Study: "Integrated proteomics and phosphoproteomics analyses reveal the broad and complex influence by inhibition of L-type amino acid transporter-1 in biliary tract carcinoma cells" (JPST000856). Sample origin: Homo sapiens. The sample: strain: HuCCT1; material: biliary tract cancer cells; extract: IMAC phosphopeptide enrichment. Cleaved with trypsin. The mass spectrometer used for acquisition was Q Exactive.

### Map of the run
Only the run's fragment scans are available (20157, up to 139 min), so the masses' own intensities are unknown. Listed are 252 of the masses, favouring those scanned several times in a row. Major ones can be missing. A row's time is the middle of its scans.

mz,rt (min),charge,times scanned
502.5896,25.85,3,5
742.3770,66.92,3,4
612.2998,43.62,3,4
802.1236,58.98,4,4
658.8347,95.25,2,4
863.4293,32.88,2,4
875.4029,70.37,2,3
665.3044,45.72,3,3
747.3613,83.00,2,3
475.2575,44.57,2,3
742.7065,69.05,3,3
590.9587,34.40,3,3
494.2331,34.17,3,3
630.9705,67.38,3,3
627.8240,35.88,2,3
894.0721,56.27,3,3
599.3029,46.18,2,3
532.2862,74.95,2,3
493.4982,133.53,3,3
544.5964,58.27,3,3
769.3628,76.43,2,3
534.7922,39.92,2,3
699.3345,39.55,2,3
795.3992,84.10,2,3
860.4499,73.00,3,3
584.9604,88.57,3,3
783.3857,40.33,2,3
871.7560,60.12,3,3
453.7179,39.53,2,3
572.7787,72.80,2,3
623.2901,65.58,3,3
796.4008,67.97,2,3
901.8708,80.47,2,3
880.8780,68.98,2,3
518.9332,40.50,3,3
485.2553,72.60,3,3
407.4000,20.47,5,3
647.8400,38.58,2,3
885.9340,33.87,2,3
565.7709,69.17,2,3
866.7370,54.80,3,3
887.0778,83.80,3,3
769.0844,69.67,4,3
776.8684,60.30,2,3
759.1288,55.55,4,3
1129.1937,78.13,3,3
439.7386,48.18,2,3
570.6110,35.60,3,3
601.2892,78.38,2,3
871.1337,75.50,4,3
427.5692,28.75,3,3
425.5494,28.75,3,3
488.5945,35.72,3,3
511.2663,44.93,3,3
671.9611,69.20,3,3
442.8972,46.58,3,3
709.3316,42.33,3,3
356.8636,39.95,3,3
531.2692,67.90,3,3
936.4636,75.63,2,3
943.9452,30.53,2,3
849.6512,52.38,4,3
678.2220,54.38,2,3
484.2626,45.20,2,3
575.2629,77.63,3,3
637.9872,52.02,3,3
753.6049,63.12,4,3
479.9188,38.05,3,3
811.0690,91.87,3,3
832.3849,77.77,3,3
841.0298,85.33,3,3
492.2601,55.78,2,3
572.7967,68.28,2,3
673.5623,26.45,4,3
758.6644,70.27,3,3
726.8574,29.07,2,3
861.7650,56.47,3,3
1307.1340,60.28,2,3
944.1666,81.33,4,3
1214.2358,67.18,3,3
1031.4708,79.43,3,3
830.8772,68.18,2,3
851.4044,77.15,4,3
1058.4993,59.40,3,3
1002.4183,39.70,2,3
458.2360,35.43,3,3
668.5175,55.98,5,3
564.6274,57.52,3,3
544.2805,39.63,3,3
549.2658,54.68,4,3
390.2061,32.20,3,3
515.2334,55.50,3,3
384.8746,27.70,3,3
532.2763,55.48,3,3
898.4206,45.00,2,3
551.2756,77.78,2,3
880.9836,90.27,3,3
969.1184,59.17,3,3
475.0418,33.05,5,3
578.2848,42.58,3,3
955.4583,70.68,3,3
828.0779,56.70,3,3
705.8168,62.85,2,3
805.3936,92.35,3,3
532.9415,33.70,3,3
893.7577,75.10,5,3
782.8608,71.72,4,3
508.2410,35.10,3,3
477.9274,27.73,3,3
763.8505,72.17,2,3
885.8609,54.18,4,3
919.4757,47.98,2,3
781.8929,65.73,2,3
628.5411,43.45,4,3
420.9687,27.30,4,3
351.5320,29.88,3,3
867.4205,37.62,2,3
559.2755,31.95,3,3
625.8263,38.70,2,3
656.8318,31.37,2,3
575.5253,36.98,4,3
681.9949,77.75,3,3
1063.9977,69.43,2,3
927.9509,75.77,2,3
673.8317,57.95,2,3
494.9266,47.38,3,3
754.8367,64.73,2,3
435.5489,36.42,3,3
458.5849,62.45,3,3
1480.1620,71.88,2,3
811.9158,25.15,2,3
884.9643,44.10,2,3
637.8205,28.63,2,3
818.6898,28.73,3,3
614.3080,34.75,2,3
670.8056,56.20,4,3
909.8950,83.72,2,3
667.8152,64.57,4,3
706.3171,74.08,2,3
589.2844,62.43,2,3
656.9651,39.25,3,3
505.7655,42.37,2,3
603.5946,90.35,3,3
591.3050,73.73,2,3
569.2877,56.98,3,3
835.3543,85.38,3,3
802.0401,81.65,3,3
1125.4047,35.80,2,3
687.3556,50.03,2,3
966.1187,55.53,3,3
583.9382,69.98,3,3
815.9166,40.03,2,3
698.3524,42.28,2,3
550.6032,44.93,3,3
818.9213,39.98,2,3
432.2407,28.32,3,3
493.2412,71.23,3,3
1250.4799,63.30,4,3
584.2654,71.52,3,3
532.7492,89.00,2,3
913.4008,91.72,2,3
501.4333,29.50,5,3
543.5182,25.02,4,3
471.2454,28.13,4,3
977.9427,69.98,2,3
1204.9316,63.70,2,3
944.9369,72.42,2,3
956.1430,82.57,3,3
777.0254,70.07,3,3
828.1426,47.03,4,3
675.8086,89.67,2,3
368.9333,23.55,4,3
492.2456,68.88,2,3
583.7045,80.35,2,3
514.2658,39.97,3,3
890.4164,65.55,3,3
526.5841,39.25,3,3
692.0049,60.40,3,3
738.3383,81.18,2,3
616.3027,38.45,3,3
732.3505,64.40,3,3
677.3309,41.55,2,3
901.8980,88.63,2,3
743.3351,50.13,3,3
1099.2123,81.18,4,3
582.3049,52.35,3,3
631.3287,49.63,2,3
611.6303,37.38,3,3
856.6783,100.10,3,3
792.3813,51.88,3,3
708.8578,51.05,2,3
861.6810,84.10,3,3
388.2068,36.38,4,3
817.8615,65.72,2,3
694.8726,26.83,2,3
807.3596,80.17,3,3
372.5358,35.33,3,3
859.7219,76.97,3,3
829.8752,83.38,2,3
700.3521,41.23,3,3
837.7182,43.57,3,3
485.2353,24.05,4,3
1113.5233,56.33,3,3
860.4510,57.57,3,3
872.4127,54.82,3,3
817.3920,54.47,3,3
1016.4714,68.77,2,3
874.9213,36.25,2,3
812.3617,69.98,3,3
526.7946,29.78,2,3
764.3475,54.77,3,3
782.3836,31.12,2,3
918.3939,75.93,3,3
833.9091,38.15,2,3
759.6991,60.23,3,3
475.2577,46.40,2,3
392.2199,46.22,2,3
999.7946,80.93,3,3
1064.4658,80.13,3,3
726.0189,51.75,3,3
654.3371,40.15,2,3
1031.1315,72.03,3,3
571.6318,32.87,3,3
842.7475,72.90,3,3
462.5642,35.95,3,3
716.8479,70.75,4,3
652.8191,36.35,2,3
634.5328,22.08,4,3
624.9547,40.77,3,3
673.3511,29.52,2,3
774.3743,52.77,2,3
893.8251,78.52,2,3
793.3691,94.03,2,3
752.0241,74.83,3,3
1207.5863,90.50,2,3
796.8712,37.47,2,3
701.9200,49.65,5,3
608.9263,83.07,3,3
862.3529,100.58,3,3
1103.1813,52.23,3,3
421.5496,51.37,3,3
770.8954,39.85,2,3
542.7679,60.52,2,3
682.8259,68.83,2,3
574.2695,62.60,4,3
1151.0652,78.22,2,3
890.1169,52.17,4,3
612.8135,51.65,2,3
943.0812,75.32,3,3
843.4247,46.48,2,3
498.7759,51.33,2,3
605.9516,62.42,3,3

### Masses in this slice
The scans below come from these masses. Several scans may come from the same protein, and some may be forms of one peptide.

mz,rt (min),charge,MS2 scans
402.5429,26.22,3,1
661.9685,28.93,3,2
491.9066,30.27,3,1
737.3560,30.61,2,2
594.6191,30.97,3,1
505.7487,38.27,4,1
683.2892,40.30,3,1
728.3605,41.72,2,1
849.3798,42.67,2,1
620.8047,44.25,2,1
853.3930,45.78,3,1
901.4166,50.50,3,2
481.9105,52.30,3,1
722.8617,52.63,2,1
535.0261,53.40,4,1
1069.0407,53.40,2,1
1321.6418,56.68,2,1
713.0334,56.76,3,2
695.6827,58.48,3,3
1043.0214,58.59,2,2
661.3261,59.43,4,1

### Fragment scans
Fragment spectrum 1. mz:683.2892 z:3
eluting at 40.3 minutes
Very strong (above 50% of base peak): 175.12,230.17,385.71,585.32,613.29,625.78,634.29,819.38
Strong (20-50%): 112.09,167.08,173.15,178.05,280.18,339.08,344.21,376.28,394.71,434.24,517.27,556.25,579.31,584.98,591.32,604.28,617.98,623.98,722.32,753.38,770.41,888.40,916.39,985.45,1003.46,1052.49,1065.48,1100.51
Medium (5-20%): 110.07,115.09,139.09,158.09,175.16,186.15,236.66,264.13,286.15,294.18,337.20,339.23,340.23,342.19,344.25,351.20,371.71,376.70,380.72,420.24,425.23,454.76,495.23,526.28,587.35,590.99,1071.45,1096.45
Peptide candidates:
- [+229.1629]-RNSNS[+79.9663]PPS[+79.9663]PSSMNQR (0.95)
Fragment matches: 112.09: R-17 immonium; 158.09: y1-17; 175.12: y1; 230.17: cleaved tag; 286.15: y2-17; 294.18: b3^2; 342.19: b4-18^2; 351.20: b4^2; 385.71: b5-98^2; 434.24: b6-98^2; 587.35: b3; 722.32: y6; 770.41: b5-98; 819.38: y7; 888.40: y8-98; 985.45: y9-98

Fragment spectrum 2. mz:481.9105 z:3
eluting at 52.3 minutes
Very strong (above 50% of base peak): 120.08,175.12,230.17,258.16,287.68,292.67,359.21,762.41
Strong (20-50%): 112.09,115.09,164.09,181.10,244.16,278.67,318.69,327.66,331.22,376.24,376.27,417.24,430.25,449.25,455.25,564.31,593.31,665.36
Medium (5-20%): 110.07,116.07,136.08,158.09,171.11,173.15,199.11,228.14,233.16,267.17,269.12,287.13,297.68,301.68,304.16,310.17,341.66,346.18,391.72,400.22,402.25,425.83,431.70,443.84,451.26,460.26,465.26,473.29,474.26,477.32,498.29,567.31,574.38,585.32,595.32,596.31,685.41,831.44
Peptide candidates:
- [+229.1629]-ERS[+79.9663]PTFLER (0.99)
Fragment matches: 112.09: R-17 immonium; 120.08: F immonium; 158.09: y1-17; 171.11: int. PT-28; 175.12: y1; 181.10: int. PT-18; 199.11: int. PT; 230.17: cleaved tag; 258.16: b2^2; 287.13: y2-17; 292.67: b3-98^2; 304.16: y2; 331.22: a1; 341.66: b3^2; 346.18: int. PTF; 359.21: b1; 391.72: b5-98^2; 400.22: y3-17; 417.24: y3; 431.70: b5-18^2; 449.25: precursor-98^3; 465.26: b6-98^2; 498.29: b2-17; 564.31: y4; 665.36: y5; 762.41: y6; 831.44: y7-98

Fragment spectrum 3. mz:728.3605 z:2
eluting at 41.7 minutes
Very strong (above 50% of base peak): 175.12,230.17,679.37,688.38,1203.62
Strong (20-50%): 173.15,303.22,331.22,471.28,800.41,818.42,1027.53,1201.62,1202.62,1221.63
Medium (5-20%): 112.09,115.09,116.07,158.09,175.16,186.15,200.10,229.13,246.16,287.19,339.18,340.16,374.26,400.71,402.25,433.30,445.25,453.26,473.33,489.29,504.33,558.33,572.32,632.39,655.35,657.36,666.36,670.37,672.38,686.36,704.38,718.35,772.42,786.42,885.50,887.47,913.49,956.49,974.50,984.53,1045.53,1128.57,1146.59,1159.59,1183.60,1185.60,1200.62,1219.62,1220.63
Peptide candidates:
- [+229.1629]-TAS[+79.9663]TNNIAQAR (0.75)
- [+229.1629]-TAST[+79.9663]NNIAQAR (0.20)
Fragment matches (first sequence): 112.09: R-17 immonium; 158.09: y1-17; 175.12: y1; 229.13: y2-17; 230.17: cleaved tag; 246.16: y2; 303.22: a1; 331.22: b1; 374.26: a2; 402.25: b2; 445.25: y4; 471.28: b3-98; 558.33: y5; 572.32: b4-98; 655.35: y6-17; 672.38: y6; 679.37: precursor-98^2; 686.36: b5-98; 786.42: y7; 800.41: b6-98; 887.47: y8; 913.49: b7-98; 956.49: y9-98; 984.53: b8-98; 1027.53: y10-98

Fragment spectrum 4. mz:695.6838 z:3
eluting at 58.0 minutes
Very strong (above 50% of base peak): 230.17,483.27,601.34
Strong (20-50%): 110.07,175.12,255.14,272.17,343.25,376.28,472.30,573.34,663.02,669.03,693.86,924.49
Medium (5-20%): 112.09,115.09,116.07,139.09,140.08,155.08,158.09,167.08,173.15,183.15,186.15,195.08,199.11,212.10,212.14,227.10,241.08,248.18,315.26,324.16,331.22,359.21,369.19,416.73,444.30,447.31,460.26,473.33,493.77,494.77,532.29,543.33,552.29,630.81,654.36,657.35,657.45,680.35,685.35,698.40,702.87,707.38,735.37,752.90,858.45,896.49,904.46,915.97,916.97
Peptide candidates:
- [+229.1629]-LEEPPELNRQS[+79.9663]PNPR (0.99)
Fragment matches: 112.09: R-17 immonium; 158.09: y1-17; 175.12: y1; 199.11: int. EP-28; 212.10: int. PN; 227.10: int. EP; 230.17: cleaved tag; 255.14: y2-17; 272.17: y2; 315.26: a1; 324.16: int. EPP; 343.25: b1; 369.19: y3-17; 444.30: a2; 472.30: b2; 483.27: y4; 532.29: y9-98^2; 552.29: y5-98; 573.34: a3; 601.34: b3; 654.36: b9^2; 663.02: precursor-98^3; 680.35: y6-98; 693.86: y12-98^2; 698.40: b4; 707.38: int. PPELNR; 752.90: b11-98^2; 858.45: b13-98^2; 896.49: a6; 924.49: b6

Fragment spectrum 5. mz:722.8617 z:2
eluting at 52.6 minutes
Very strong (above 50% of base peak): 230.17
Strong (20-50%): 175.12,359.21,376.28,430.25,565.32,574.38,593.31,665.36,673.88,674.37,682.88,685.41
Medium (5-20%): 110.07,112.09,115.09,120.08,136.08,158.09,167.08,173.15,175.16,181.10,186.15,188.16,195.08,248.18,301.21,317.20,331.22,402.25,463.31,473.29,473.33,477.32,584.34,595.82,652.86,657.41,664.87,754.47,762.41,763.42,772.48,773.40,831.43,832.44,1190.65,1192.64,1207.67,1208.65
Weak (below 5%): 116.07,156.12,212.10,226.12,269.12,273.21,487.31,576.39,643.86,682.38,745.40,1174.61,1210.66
Peptide candidates:
- [+229.1629]-ERS[+79.9663]PTFLER selected as M+1 (0.99)
Fragment matches: 112.09: R-17 immonium; 120.08: F immonium; 158.09: y1-17; 175.12: y1; 230.17: cleaved tag; 331.22: a1; 359.21: b1; 584.34: b3-98; 665.36: y5; 745.40: y6-17; 762.41: y6; 763.42: y6 13C; 831.43: y7-98; 832.44: y7-98 13C

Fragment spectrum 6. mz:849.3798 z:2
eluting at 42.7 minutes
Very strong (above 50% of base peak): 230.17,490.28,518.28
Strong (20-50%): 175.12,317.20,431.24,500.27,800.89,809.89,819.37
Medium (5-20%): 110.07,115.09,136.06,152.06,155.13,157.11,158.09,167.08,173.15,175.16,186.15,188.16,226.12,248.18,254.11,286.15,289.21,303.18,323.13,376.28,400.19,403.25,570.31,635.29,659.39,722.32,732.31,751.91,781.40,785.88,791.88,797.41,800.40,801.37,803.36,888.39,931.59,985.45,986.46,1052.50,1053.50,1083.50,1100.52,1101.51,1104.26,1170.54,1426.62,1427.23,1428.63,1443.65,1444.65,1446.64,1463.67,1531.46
Relative to scan 1, the neutral mass is about 350.10 Da lighter. The peaks in common include that scan's y1, y6 and y7.
Peptide candidates:
- [+229.1629]-SNSPPS[+79.9663]PSSMNQR (0.98)
Fragment matches: 157.11: y1-18; 158.09: y1-17; 175.12: y1; 230.17: cleaved tag; 286.15: y2-17; 289.21: a1; 303.18: y2; 317.20: b1; 400.19: y3-17; 403.25: a2; 431.24: b2; 490.28: a3; 500.27: b3-18; 518.28: b3; 635.29: y5; 722.32: y6; 781.40: b6-98; 800.40: precursor-98^2; 801.37: y7-18; 819.37: y7; 888.39: y8-98; 985.45: y9-98

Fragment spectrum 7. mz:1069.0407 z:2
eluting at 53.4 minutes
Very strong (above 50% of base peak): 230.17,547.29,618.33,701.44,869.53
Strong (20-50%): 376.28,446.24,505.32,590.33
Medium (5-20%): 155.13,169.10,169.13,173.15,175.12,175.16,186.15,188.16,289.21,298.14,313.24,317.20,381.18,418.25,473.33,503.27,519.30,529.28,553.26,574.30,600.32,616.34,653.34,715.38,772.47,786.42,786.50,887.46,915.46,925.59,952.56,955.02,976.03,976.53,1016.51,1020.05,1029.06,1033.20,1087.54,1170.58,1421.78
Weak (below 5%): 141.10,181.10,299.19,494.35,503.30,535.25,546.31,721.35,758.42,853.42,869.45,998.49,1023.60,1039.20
Peptide candidates:
- [+229.1629]-SETAPAETAT[+79.9663]PAPVEK[+229.1629] (0.99)
Fragment matches: 141.10: int. AP-28; 169.10: int. AP; 230.17: cleaved tag; 289.21: a1; 298.14: int. PAE; 317.20: b1; 376.28: y1; 418.25: a2; 446.24: b2; 505.32: y2; 519.30: a3; 529.28: b3-18; 547.29: b3; 590.33: a4; 600.32: b4-18; 618.33: b4; 701.44: y4; 715.38: b5; 758.42: a6; 772.47: y5; 786.42: b6; 869.53: y6; 887.46: a7; 915.46: b7; 952.56: y7-98; 998.49: b8-18; 1016.51: b8; 1020.05: precursor-98^2; 1023.60: y8-98; 1087.54: b9; 1170.58: b10-98; 1421.78: y12-98

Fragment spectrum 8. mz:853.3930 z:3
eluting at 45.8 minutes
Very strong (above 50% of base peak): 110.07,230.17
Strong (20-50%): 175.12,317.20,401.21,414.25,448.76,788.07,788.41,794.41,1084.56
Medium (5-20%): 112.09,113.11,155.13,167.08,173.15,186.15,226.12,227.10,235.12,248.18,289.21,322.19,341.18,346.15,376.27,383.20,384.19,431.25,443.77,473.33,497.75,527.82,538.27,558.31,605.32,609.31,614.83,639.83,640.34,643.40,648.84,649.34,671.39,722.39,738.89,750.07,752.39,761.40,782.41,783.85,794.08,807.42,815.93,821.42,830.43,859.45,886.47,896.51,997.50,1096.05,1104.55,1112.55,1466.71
Peptide candidates:
- [+229.1629]-SPSGLRS[+79.9663]PSES[+79.9663]PQHIAHPER (0.95)
- [+229.1629]-SPSGLRS[+79.9663]PS[+79.9663]ESPQHIAHPER (0.05)
Fragment matches (first sequence): 110.07: H immonium; 112.09: R-17 immonium; 175.12: y1; 226.12: int. PQ; 227.10: int. PE; 230.17: cleaved tag; 235.12: int. HP; 289.21: a1; 317.20: b1; 322.19: int. HIA; 383.20: y3-18; 384.19: y3-17; 401.21: y3; 414.25: int. SGLR; 448.76: b7-98^2; 497.75: b7^2; 538.27: y4; 558.31: b4; 605.32: b10-98^2; 609.31: y5; 643.40: a5; 671.39: b5; 722.39: y6; 859.45: y7; 896.51: b7-98; 1084.56: y9; 1466.71: y13-98

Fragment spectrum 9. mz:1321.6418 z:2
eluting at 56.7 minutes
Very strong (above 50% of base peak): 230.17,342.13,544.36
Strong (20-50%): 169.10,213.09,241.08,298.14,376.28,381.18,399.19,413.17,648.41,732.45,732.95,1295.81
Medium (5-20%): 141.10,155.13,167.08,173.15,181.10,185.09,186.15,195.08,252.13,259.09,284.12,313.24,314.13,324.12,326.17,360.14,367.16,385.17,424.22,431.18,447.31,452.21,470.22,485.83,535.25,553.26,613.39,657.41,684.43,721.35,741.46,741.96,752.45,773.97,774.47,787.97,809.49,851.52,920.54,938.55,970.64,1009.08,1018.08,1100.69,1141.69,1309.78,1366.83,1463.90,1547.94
Peptide candidates:
- [+42.0106]-SETAPAETAT[+79.9663]PAPVEK[+229.1629]S[+79.9663]PAK[+229.1629] (0.70)
- [+42.0106]-SETAPAET[+79.9663]ATPAPVEK[+229.1629]S[+79.9663]PAK[+229.1629] (0.30)
Fragment matches (first sequence): 230.17: cleaved tag; 241.08: b2-18; 259.09: b2; 298.14: int. PAE; 326.17: int. PVE; 342.13: b3-18; 360.14: b3; 376.28: y1; 399.19: int. ETAP; 413.17: b4-18; 431.18: b4; 447.31: y2; 470.22: int. PAETA; 544.36: y3; 613.39: y4-98; 732.45: y10-98^2; 732.95: y10-98^2 13C; 851.52: int. PAPVEK[+229.1629]; 970.64: y5-98; 1295.81: y8-98; 1366.83: y9-98; 1463.90: y10-98

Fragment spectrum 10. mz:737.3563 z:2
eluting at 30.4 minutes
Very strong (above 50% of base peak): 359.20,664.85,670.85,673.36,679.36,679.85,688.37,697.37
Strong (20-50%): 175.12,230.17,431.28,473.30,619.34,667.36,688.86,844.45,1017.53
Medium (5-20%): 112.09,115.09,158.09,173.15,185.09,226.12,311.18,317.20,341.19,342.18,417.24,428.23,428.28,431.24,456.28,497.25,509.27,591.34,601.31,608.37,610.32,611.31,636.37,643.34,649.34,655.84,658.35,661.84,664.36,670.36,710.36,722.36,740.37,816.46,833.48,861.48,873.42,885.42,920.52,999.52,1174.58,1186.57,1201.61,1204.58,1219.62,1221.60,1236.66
Peptide candidates:
- [+229.1629]-SRYPQSS[+79.9663]PSR (0.98)
Fragment matches: 112.09: R-17 immonium; 158.09: y1-17; 175.12: y1; 230.17: cleaved tag; 317.20: b1; 341.19: y3-18; 342.18: y3-17; 359.20: y3; 428.23: y4-98; 431.24: b5^2; 456.28: b2-17; 473.30: b2; 509.27: b7-98^2; 601.31: b9-98^2; 608.37: a3; 619.34: b3-17; 636.37: b3; 688.37: precursor-98^2; 740.37: y7-98; 833.48: a5; 844.45: b5-17; 861.48: b5; 1017.53: b7-98; 1201.61: b9-98

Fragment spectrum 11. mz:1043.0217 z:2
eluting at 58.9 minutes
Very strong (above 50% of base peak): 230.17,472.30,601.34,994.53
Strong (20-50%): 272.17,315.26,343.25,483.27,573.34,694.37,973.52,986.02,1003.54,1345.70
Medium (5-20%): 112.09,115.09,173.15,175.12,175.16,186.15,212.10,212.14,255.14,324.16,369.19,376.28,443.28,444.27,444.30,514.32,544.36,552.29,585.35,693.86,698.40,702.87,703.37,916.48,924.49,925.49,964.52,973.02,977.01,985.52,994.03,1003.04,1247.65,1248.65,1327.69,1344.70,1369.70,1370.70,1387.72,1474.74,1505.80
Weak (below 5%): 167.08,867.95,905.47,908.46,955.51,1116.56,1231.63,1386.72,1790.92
Same neutral mass as scan 4, at another charge. Shared peaks include scan 4's b1, b2, b3, b4, b6, y1, y2 and y4.
Peptide candidates:
- [+229.1629]-LEEPPELNRQS[+79.9663]PNPR (0.99)
Fragment matches: 112.09: R-17 immonium; 175.12: y1; 230.17: cleaved tag; 255.14: y2-17; 272.17: y2; 315.26: a1; 324.16: int. EPP; 343.25: b1; 369.19: y3-17; 444.30: a2; 472.30: b2; 483.27: y4; 552.29: y5-98; 573.34: a3; 601.34: b3; 693.86: y12-98^2; 694.37: y12-98^2 13C; 698.40: b4; 924.49: b6; 925.49: b6 13C; 994.03: precursor-98^2; 1386.72: y12-98

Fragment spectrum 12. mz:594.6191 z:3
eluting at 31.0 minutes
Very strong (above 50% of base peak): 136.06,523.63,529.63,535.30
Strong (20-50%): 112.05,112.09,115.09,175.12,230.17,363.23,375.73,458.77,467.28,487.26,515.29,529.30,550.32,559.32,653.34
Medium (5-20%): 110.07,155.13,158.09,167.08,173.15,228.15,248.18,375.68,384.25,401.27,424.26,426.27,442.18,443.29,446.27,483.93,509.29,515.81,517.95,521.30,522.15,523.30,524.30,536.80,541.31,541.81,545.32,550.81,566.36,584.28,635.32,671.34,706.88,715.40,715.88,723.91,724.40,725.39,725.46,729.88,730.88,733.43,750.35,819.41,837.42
Peptide candidates:
- [+229.1629]-GRPARPS[+79.9663]PS[+79.9663]PTGGR (0.90)
Fragment matches: 112.09: R-17 immonium; 158.09: y1-17; 175.12: y1; 230.17: cleaved tag; 375.73: b5-17^2; 384.25: b5^2; 424.26: b6-17^2; 426.27: b2-17; 443.29: b2; 467.28: b7-98^2; 487.26: y5; 515.81: b8-98^2; 653.34: y7-98

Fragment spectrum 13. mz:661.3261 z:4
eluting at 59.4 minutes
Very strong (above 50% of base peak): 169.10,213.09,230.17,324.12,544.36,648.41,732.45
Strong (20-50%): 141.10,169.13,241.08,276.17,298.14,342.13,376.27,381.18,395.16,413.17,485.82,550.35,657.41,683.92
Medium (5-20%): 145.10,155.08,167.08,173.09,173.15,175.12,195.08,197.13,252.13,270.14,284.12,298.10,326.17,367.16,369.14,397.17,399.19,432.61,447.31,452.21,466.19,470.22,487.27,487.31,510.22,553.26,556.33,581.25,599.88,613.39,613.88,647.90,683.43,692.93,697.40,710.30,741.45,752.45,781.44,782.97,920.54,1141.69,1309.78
Peptide candidates:
- [+42.0106]-S[+79.9663]ETAPAETATPAPVEK[+229.1629]S[+79.9663]PAK[+229.1629] (0.70)
- [+42.0106]-SET[+79.9663]APAETATPAPVEK[+229.1629]S[+79.9663]PAK[+229.1629] (0.25)
Fragment matches (first sequence): 230.17: cleaved tag; 241.08: b2-98; 252.13: int. TAP-18; 270.14: int. TAP; 298.14: int. PAE; 326.17: int. PVE; 342.13: b3-98; 376.27: y1; 399.19: int. ETAP; 413.17: b4-98; 447.31: y2; 470.22: int. PAETA; 485.82: y5-98^2; 510.22: b5-98; 544.36: y3; 550.35: y6-98^2; 581.25: b6-98; 599.88: y7-98^2; 613.39: y4-98; 648.41: y8-98^2; 683.43: int. PVEK[+229.1629]; 683.92: y9-98^2; 697.40: y8^2; 710.30: b7-98; 732.45: y10-98^2; 781.44: y10^2; 782.97: y11-98^2

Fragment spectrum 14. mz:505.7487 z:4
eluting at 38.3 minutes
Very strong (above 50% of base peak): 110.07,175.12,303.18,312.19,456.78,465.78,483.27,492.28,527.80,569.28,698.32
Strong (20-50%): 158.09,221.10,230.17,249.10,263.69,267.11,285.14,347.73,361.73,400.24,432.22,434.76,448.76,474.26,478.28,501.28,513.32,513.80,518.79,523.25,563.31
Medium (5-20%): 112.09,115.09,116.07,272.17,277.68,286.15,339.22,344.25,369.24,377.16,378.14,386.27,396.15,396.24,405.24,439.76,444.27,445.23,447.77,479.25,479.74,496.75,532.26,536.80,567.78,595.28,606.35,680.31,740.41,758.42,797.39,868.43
Peptide candidates:
- [+229.1629]-RPAS[+79.9663]VSSSAAVEHEQR (0.99)
Fragment matches: 110.07: H immonium; 112.09: R-17 immonium; 158.09: y1-17; 175.12: y1; 230.17: cleaved tag; 249.10: int. EH-18; 267.11: int. EH; 277.68: b3^2; 285.14: y4^2; 286.15: y2-17; 303.18: y2; 312.19: b4-98^2; 361.73: b5-98^2; 378.14: int. EHE-18; 386.27: b1; 396.15: int. EHE; 405.24: b6-98^2; 432.22: y3; 445.23: b6-18^2; 448.76: b7-98^2; 492.28: b8-98^2; 527.80: b9-98^2; 532.26: b8-18^2; 563.31: b10-98^2; 567.78: b9-18^2; 569.28: y4; 680.31: y5-18; 698.32: y5; 797.39: y6; 868.43: y7

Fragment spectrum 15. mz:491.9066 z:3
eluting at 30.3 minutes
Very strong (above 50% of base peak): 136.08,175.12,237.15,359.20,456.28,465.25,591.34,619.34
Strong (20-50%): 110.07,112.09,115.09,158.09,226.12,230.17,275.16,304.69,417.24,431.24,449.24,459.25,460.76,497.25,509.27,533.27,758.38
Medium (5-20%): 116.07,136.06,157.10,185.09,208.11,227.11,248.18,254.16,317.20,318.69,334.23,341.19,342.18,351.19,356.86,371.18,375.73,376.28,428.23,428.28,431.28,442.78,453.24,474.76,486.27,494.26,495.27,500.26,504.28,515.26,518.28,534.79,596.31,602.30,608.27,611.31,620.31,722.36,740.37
Same neutral mass as scan 10, in a different charge state and at about the same time. Shared peaks include scan 10's b1, b5^2, y1 and y3.
Peptide candidates:
- [+229.1629]-SRYPQSS[+79.9663]PSR (0.99)
Fragment matches: 112.09: R-17 immonium; 136.08: Y immonium; 157.10: int. PS-28; 158.09: y1-17; 175.12: y1; 185.09: int. PS; 226.12: int. PQ; 230.17: cleaved tag; 237.15: b2^2; 317.20: b1; 318.69: b3^2; 341.19: y3-18; 342.18: y3-17; 359.20: y3; 428.23: y4-98; 431.24: b5^2; 456.28: b2-17; 459.25: precursor-98^3; 474.76: b6^2; 509.27: b7-98^2; 515.26: y5-98; 619.34: b3-17; 740.37: y7-98

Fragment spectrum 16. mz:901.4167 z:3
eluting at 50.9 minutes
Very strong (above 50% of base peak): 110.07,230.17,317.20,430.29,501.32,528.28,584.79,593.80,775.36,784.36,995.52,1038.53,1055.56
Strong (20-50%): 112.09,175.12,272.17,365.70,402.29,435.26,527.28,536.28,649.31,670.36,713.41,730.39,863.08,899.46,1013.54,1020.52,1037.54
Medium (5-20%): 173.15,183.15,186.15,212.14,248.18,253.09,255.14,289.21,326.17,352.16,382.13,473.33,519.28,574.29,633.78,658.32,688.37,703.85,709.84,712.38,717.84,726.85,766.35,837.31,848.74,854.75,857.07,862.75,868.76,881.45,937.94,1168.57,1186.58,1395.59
Peptide candidates:
- [+229.1629]-SLAPDRS[+79.9663]DDEHDPLDNTSRPR (0.99)
Fragment matches: 110.07: H immonium; 112.09: R-17 immonium; 175.12: y1; 230.17: cleaved tag; 253.09: int. HD; 255.14: y2-17; 272.17: y2; 289.21: a1; 317.20: b1; 326.17: int. DPL; 365.70: y6^2; 382.13: int. DEH; 402.29: a2; 430.29: b2; 435.26: b6^2; 473.33: a3; 501.32: b3; 519.28: y9-18^2; 527.28: b8-98^2; 528.28: y9^2; 584.79: b9-98^2; 633.78: b9^2; 649.31: b10-98^2; 709.84: y12-18^2; 712.38: y6-18; 717.84: b11-98^2; 730.39: y6; 775.36: b12-98^2; 868.76: precursor-98^3; 937.94: b15-98^2; 1037.54: y9-18; 1038.53: y9-17; 1055.56: y9; 1168.57: b9-98; 1395.59: b10

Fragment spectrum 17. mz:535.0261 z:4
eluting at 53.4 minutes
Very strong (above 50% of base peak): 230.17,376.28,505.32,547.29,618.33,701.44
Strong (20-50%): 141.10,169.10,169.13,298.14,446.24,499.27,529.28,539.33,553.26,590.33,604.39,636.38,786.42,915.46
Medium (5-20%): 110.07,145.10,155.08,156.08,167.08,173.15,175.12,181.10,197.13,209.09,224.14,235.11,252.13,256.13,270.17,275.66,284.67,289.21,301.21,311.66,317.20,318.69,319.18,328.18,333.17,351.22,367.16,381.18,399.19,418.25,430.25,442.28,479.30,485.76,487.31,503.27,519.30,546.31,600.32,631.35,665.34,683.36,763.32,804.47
Same neutral mass as scan 7, in a different charge state and at about the same time. Shared peaks include scan 7's b2, b3, b4, b6, b7, y1, y2 and y4.
Peptide candidates:
- [+229.1629]-SETAPAETAT[+79.9663]PAPVEK[+229.1629] (0.85)
- [+229.1629]-SETAPAET[+79.9663]ATPAPVEK[+229.1629] (0.15)
Fragment matches (first sequence): 141.10: int. AP-28; 169.10: int. AP; 169.13: int. PV-28; 197.13: int. PV; 230.17: cleaved tag; 289.21: a1; 298.14: int. PAE; 317.20: b1; 351.22: y4^2; 376.28: y1; 399.19: int. ETAP; 418.25: a2; 446.24: b2; 487.31: y2-18; 505.32: y2; 519.30: a3; 529.28: b3-18; 547.29: b3; 590.33: a4; 600.32: b4-18; 604.39: y3; 618.33: b4; 701.44: y4; 786.42: b6; 915.46: b7

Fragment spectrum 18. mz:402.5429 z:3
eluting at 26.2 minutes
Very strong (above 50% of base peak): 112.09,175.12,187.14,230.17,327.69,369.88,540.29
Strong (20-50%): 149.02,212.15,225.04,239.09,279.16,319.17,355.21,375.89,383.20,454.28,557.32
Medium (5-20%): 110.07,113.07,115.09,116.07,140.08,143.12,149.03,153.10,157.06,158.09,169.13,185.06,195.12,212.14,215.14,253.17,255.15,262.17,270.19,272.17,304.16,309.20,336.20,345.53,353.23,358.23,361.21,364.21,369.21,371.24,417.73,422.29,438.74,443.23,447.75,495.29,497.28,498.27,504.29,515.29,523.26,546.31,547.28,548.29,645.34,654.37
Peptide candidates: no reliable match

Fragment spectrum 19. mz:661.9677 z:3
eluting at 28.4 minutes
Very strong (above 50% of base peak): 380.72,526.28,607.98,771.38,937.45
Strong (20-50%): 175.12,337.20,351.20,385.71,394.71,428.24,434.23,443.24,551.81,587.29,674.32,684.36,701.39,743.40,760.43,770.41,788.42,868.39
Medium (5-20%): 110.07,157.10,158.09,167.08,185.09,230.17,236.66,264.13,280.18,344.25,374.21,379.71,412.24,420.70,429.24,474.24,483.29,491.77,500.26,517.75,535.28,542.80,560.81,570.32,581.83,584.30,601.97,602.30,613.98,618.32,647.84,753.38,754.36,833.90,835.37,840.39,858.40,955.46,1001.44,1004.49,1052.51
Peptide candidates:
- [+229.1629]-RNSNSPPS[+79.9663]PSSM[+15.9949]NQR (0.98)
Fragment matches: 158.09: y1-17; 175.12: y1; 230.17: cleaved tag; 351.20: b4^2; 385.71: b5-18^2; 394.71: b5^2; 434.23: b6-18^2; 443.24: b6^2; 483.29: b2-17; 491.77: b7^2; 500.26: y4-64; 526.28: b8-98^2; 570.32: b3-17; 587.29: y5-64; 618.32: b10-98^2; 674.32: y6-64; 684.36: b4-17; 701.39: b4; 760.43: a5; 770.41: b5-18; 771.38: y7-64; 788.42: b5; 835.37: y7; 1001.44: y9-98

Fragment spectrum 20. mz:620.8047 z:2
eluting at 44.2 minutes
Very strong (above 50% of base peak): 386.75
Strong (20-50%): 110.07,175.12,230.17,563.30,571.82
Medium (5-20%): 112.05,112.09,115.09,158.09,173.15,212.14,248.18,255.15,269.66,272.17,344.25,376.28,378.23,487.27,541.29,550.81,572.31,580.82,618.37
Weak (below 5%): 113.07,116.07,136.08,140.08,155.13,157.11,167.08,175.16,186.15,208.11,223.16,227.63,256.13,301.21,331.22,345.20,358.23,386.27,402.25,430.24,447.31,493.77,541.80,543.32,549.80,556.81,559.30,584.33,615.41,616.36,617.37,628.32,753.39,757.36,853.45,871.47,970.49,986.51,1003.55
Peptide candidates:
- [+229.1629]-RES[+79.9663]WTPR (0.50)
- [+229.1629]-RESWT[+79.9663]PR (0.50)
Fragment matches (first sequence): 112.09: R-17 immonium; 157.11: y1-18; 158.09: y1-17; 175.12: y1; 230.17: cleaved tag; 255.15: y2-17; 272.17: y2; 386.27: b1; 541.29: y4-18; 559.30: y4; 571.82: precursor-98^2; 584.33: b3-98; 628.32: y5-98; 757.36: y6-98; 871.47: b5-98

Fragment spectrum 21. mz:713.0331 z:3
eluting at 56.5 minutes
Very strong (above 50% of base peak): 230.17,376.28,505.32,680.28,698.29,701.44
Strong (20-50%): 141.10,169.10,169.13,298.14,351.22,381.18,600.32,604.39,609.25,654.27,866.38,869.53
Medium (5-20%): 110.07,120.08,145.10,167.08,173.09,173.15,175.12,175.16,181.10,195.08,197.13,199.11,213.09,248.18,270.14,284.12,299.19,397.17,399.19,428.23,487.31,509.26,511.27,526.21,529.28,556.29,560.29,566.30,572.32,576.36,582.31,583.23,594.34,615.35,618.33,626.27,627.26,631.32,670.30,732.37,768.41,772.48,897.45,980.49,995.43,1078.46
The same neutral mass as scan 17, at another charge, but 3 min later. A modification may sit on another residue here, which would move the fragments between the two sites. Recurring here: that scan's y1, y2, y3, y4 and y4^2.
Peptide candidates:
- [+229.1629]-S[+79.9663]ETAPAETATPAPVEK[+229.1629] (0.99)
Fragment matches: 141.10: int. AP-28; 145.10: int. TA-28; 169.10: int. AP; 169.13: int. PV-28; 173.09: int. TA; 181.10: int. TP-18; 197.13: int. PV; 199.11: int. TP; 230.17: cleaved tag; 270.14: int. TAP; 298.14: int. PAE; 351.22: y4^2; 376.28: y1; 397.17: b1; 399.19: int. ETAP; 428.23: b2-98; 487.31: y2-18; 505.32: y2; 526.21: b2; 529.28: b3-98; 600.32: b4-98; 604.39: y3; 609.25: b3-18; 627.26: b3; 670.30: a4; 680.28: b4-18; 698.29: b4; 701.44: y4; 768.41: b6-98; 772.48: y5; 866.38: b6; 869.53: y6; 897.45: b7-98; 995.43: b7; 1078.46: b8-18

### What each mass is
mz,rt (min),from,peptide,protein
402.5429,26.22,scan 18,not assigned,-
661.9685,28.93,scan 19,[+229.1629]-RNSNSPPS[+79.9663]PSSM[+15.9949]NQR,IRF2BP2
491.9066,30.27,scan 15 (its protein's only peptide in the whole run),[+229.1629]-SRYPQSS[+79.9663]PSR,KIAA1549L (rests on one peptide)
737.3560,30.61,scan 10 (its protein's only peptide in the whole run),[+229.1629]-SRYPQSS[+79.9663]PSR,KIAA1549L (rests on one peptide)
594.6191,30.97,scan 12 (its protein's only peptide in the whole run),[+229.1629]-GRPARPS[+79.9663]PS[+79.9663]PTGGR,CCDC61 (rests on one peptide)
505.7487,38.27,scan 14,[+229.1629]-RPAS[+79.9663]VSSSAAVEHEQR,IRF2BP2
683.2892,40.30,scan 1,[+229.1629]-RNSNS[+79.9663]PPS[+79.9663]PSSMNQR,IRF2BP2
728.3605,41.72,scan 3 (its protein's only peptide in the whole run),[+229.1629]-TAS[+79.9663]TNNIAQAR (site uncertain),GNG12 (rests on one peptide)
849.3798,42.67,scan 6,[+229.1629]-SNSPPS[+79.9663]PSSMNQR,IRF2BP2
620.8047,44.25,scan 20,[+229.1629]-RES[+79.9663]WTPR (site uncertain),ZFYVE26
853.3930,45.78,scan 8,[+229.1629]-SPSGLRS[+79.9663]PSES[+79.9663]PQHIAHPER (site uncertain),ZFYVE26
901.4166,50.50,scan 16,[+229.1629]-SLAPDRS[+79.9663]DDEHDPLDNTSRPR,MYO18A
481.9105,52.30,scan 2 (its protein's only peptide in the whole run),[+229.1629]-ERS[+79.9663]PTFLER,SLC4A4 (rests on one peptide)
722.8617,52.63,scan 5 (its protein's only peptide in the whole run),[+229.1629]-ERS[+79.9663]PTFLER selected as M+1,SLC4A4 (rests on one peptide)
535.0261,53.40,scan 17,[+229.1629]-SETAPAETAT[+79.9663]PAPVEK[+229.1629] (site uncertain),H1-5
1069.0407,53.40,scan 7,[+229.1629]-SETAPAETAT[+79.9663]PAPVEK[+229.1629],H1-5
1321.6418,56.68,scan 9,[+42.0106]-SETAPAETAT[+79.9663]PAPVEK[+229.1629]S[+79.9663]PAK[+229.1629] (site uncertain),H1-5
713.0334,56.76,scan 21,[+229.1629]-S[+79.9663]ETAPAETATPAPVEK[+229.1629],H1-5
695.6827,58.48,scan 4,[+229.1629]-LEEPPELNRQS[+79.9663]PNPR,IRF2BP2
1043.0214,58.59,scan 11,[+229.1629]-LEEPPELNRQS[+79.9663]PNPR,IRF2BP2
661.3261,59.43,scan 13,[+42.0106]-S[+79.9663]ETAPAETATPAPVEK[+229.1629]S[+79.9663]PAK[+229.1629] (site uncertain),H1-5

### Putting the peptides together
- Scans 1, 4, 6, 11, 14 and 19: 4 peptides of Interferon regulatory factor 2-binding protein 2 (IRF2BP2, Q7Z5L9). These scans cover residues 165-179, 237-252 and 453-467 of its 587 residues.
- Scans 7, 9, 13, 17 and 21: 2 peptides of Histone H1.5 (H1-5, P16401). These scans cover residues 2-21 of its 226 residues.
- Scans 8 and 20: 2 peptides of Zinc finger FYVE domain-containing protein 26 (ZFYVE26, Q68DK2). These scans cover residues 142-148 and 609-628 of its 2539 residues.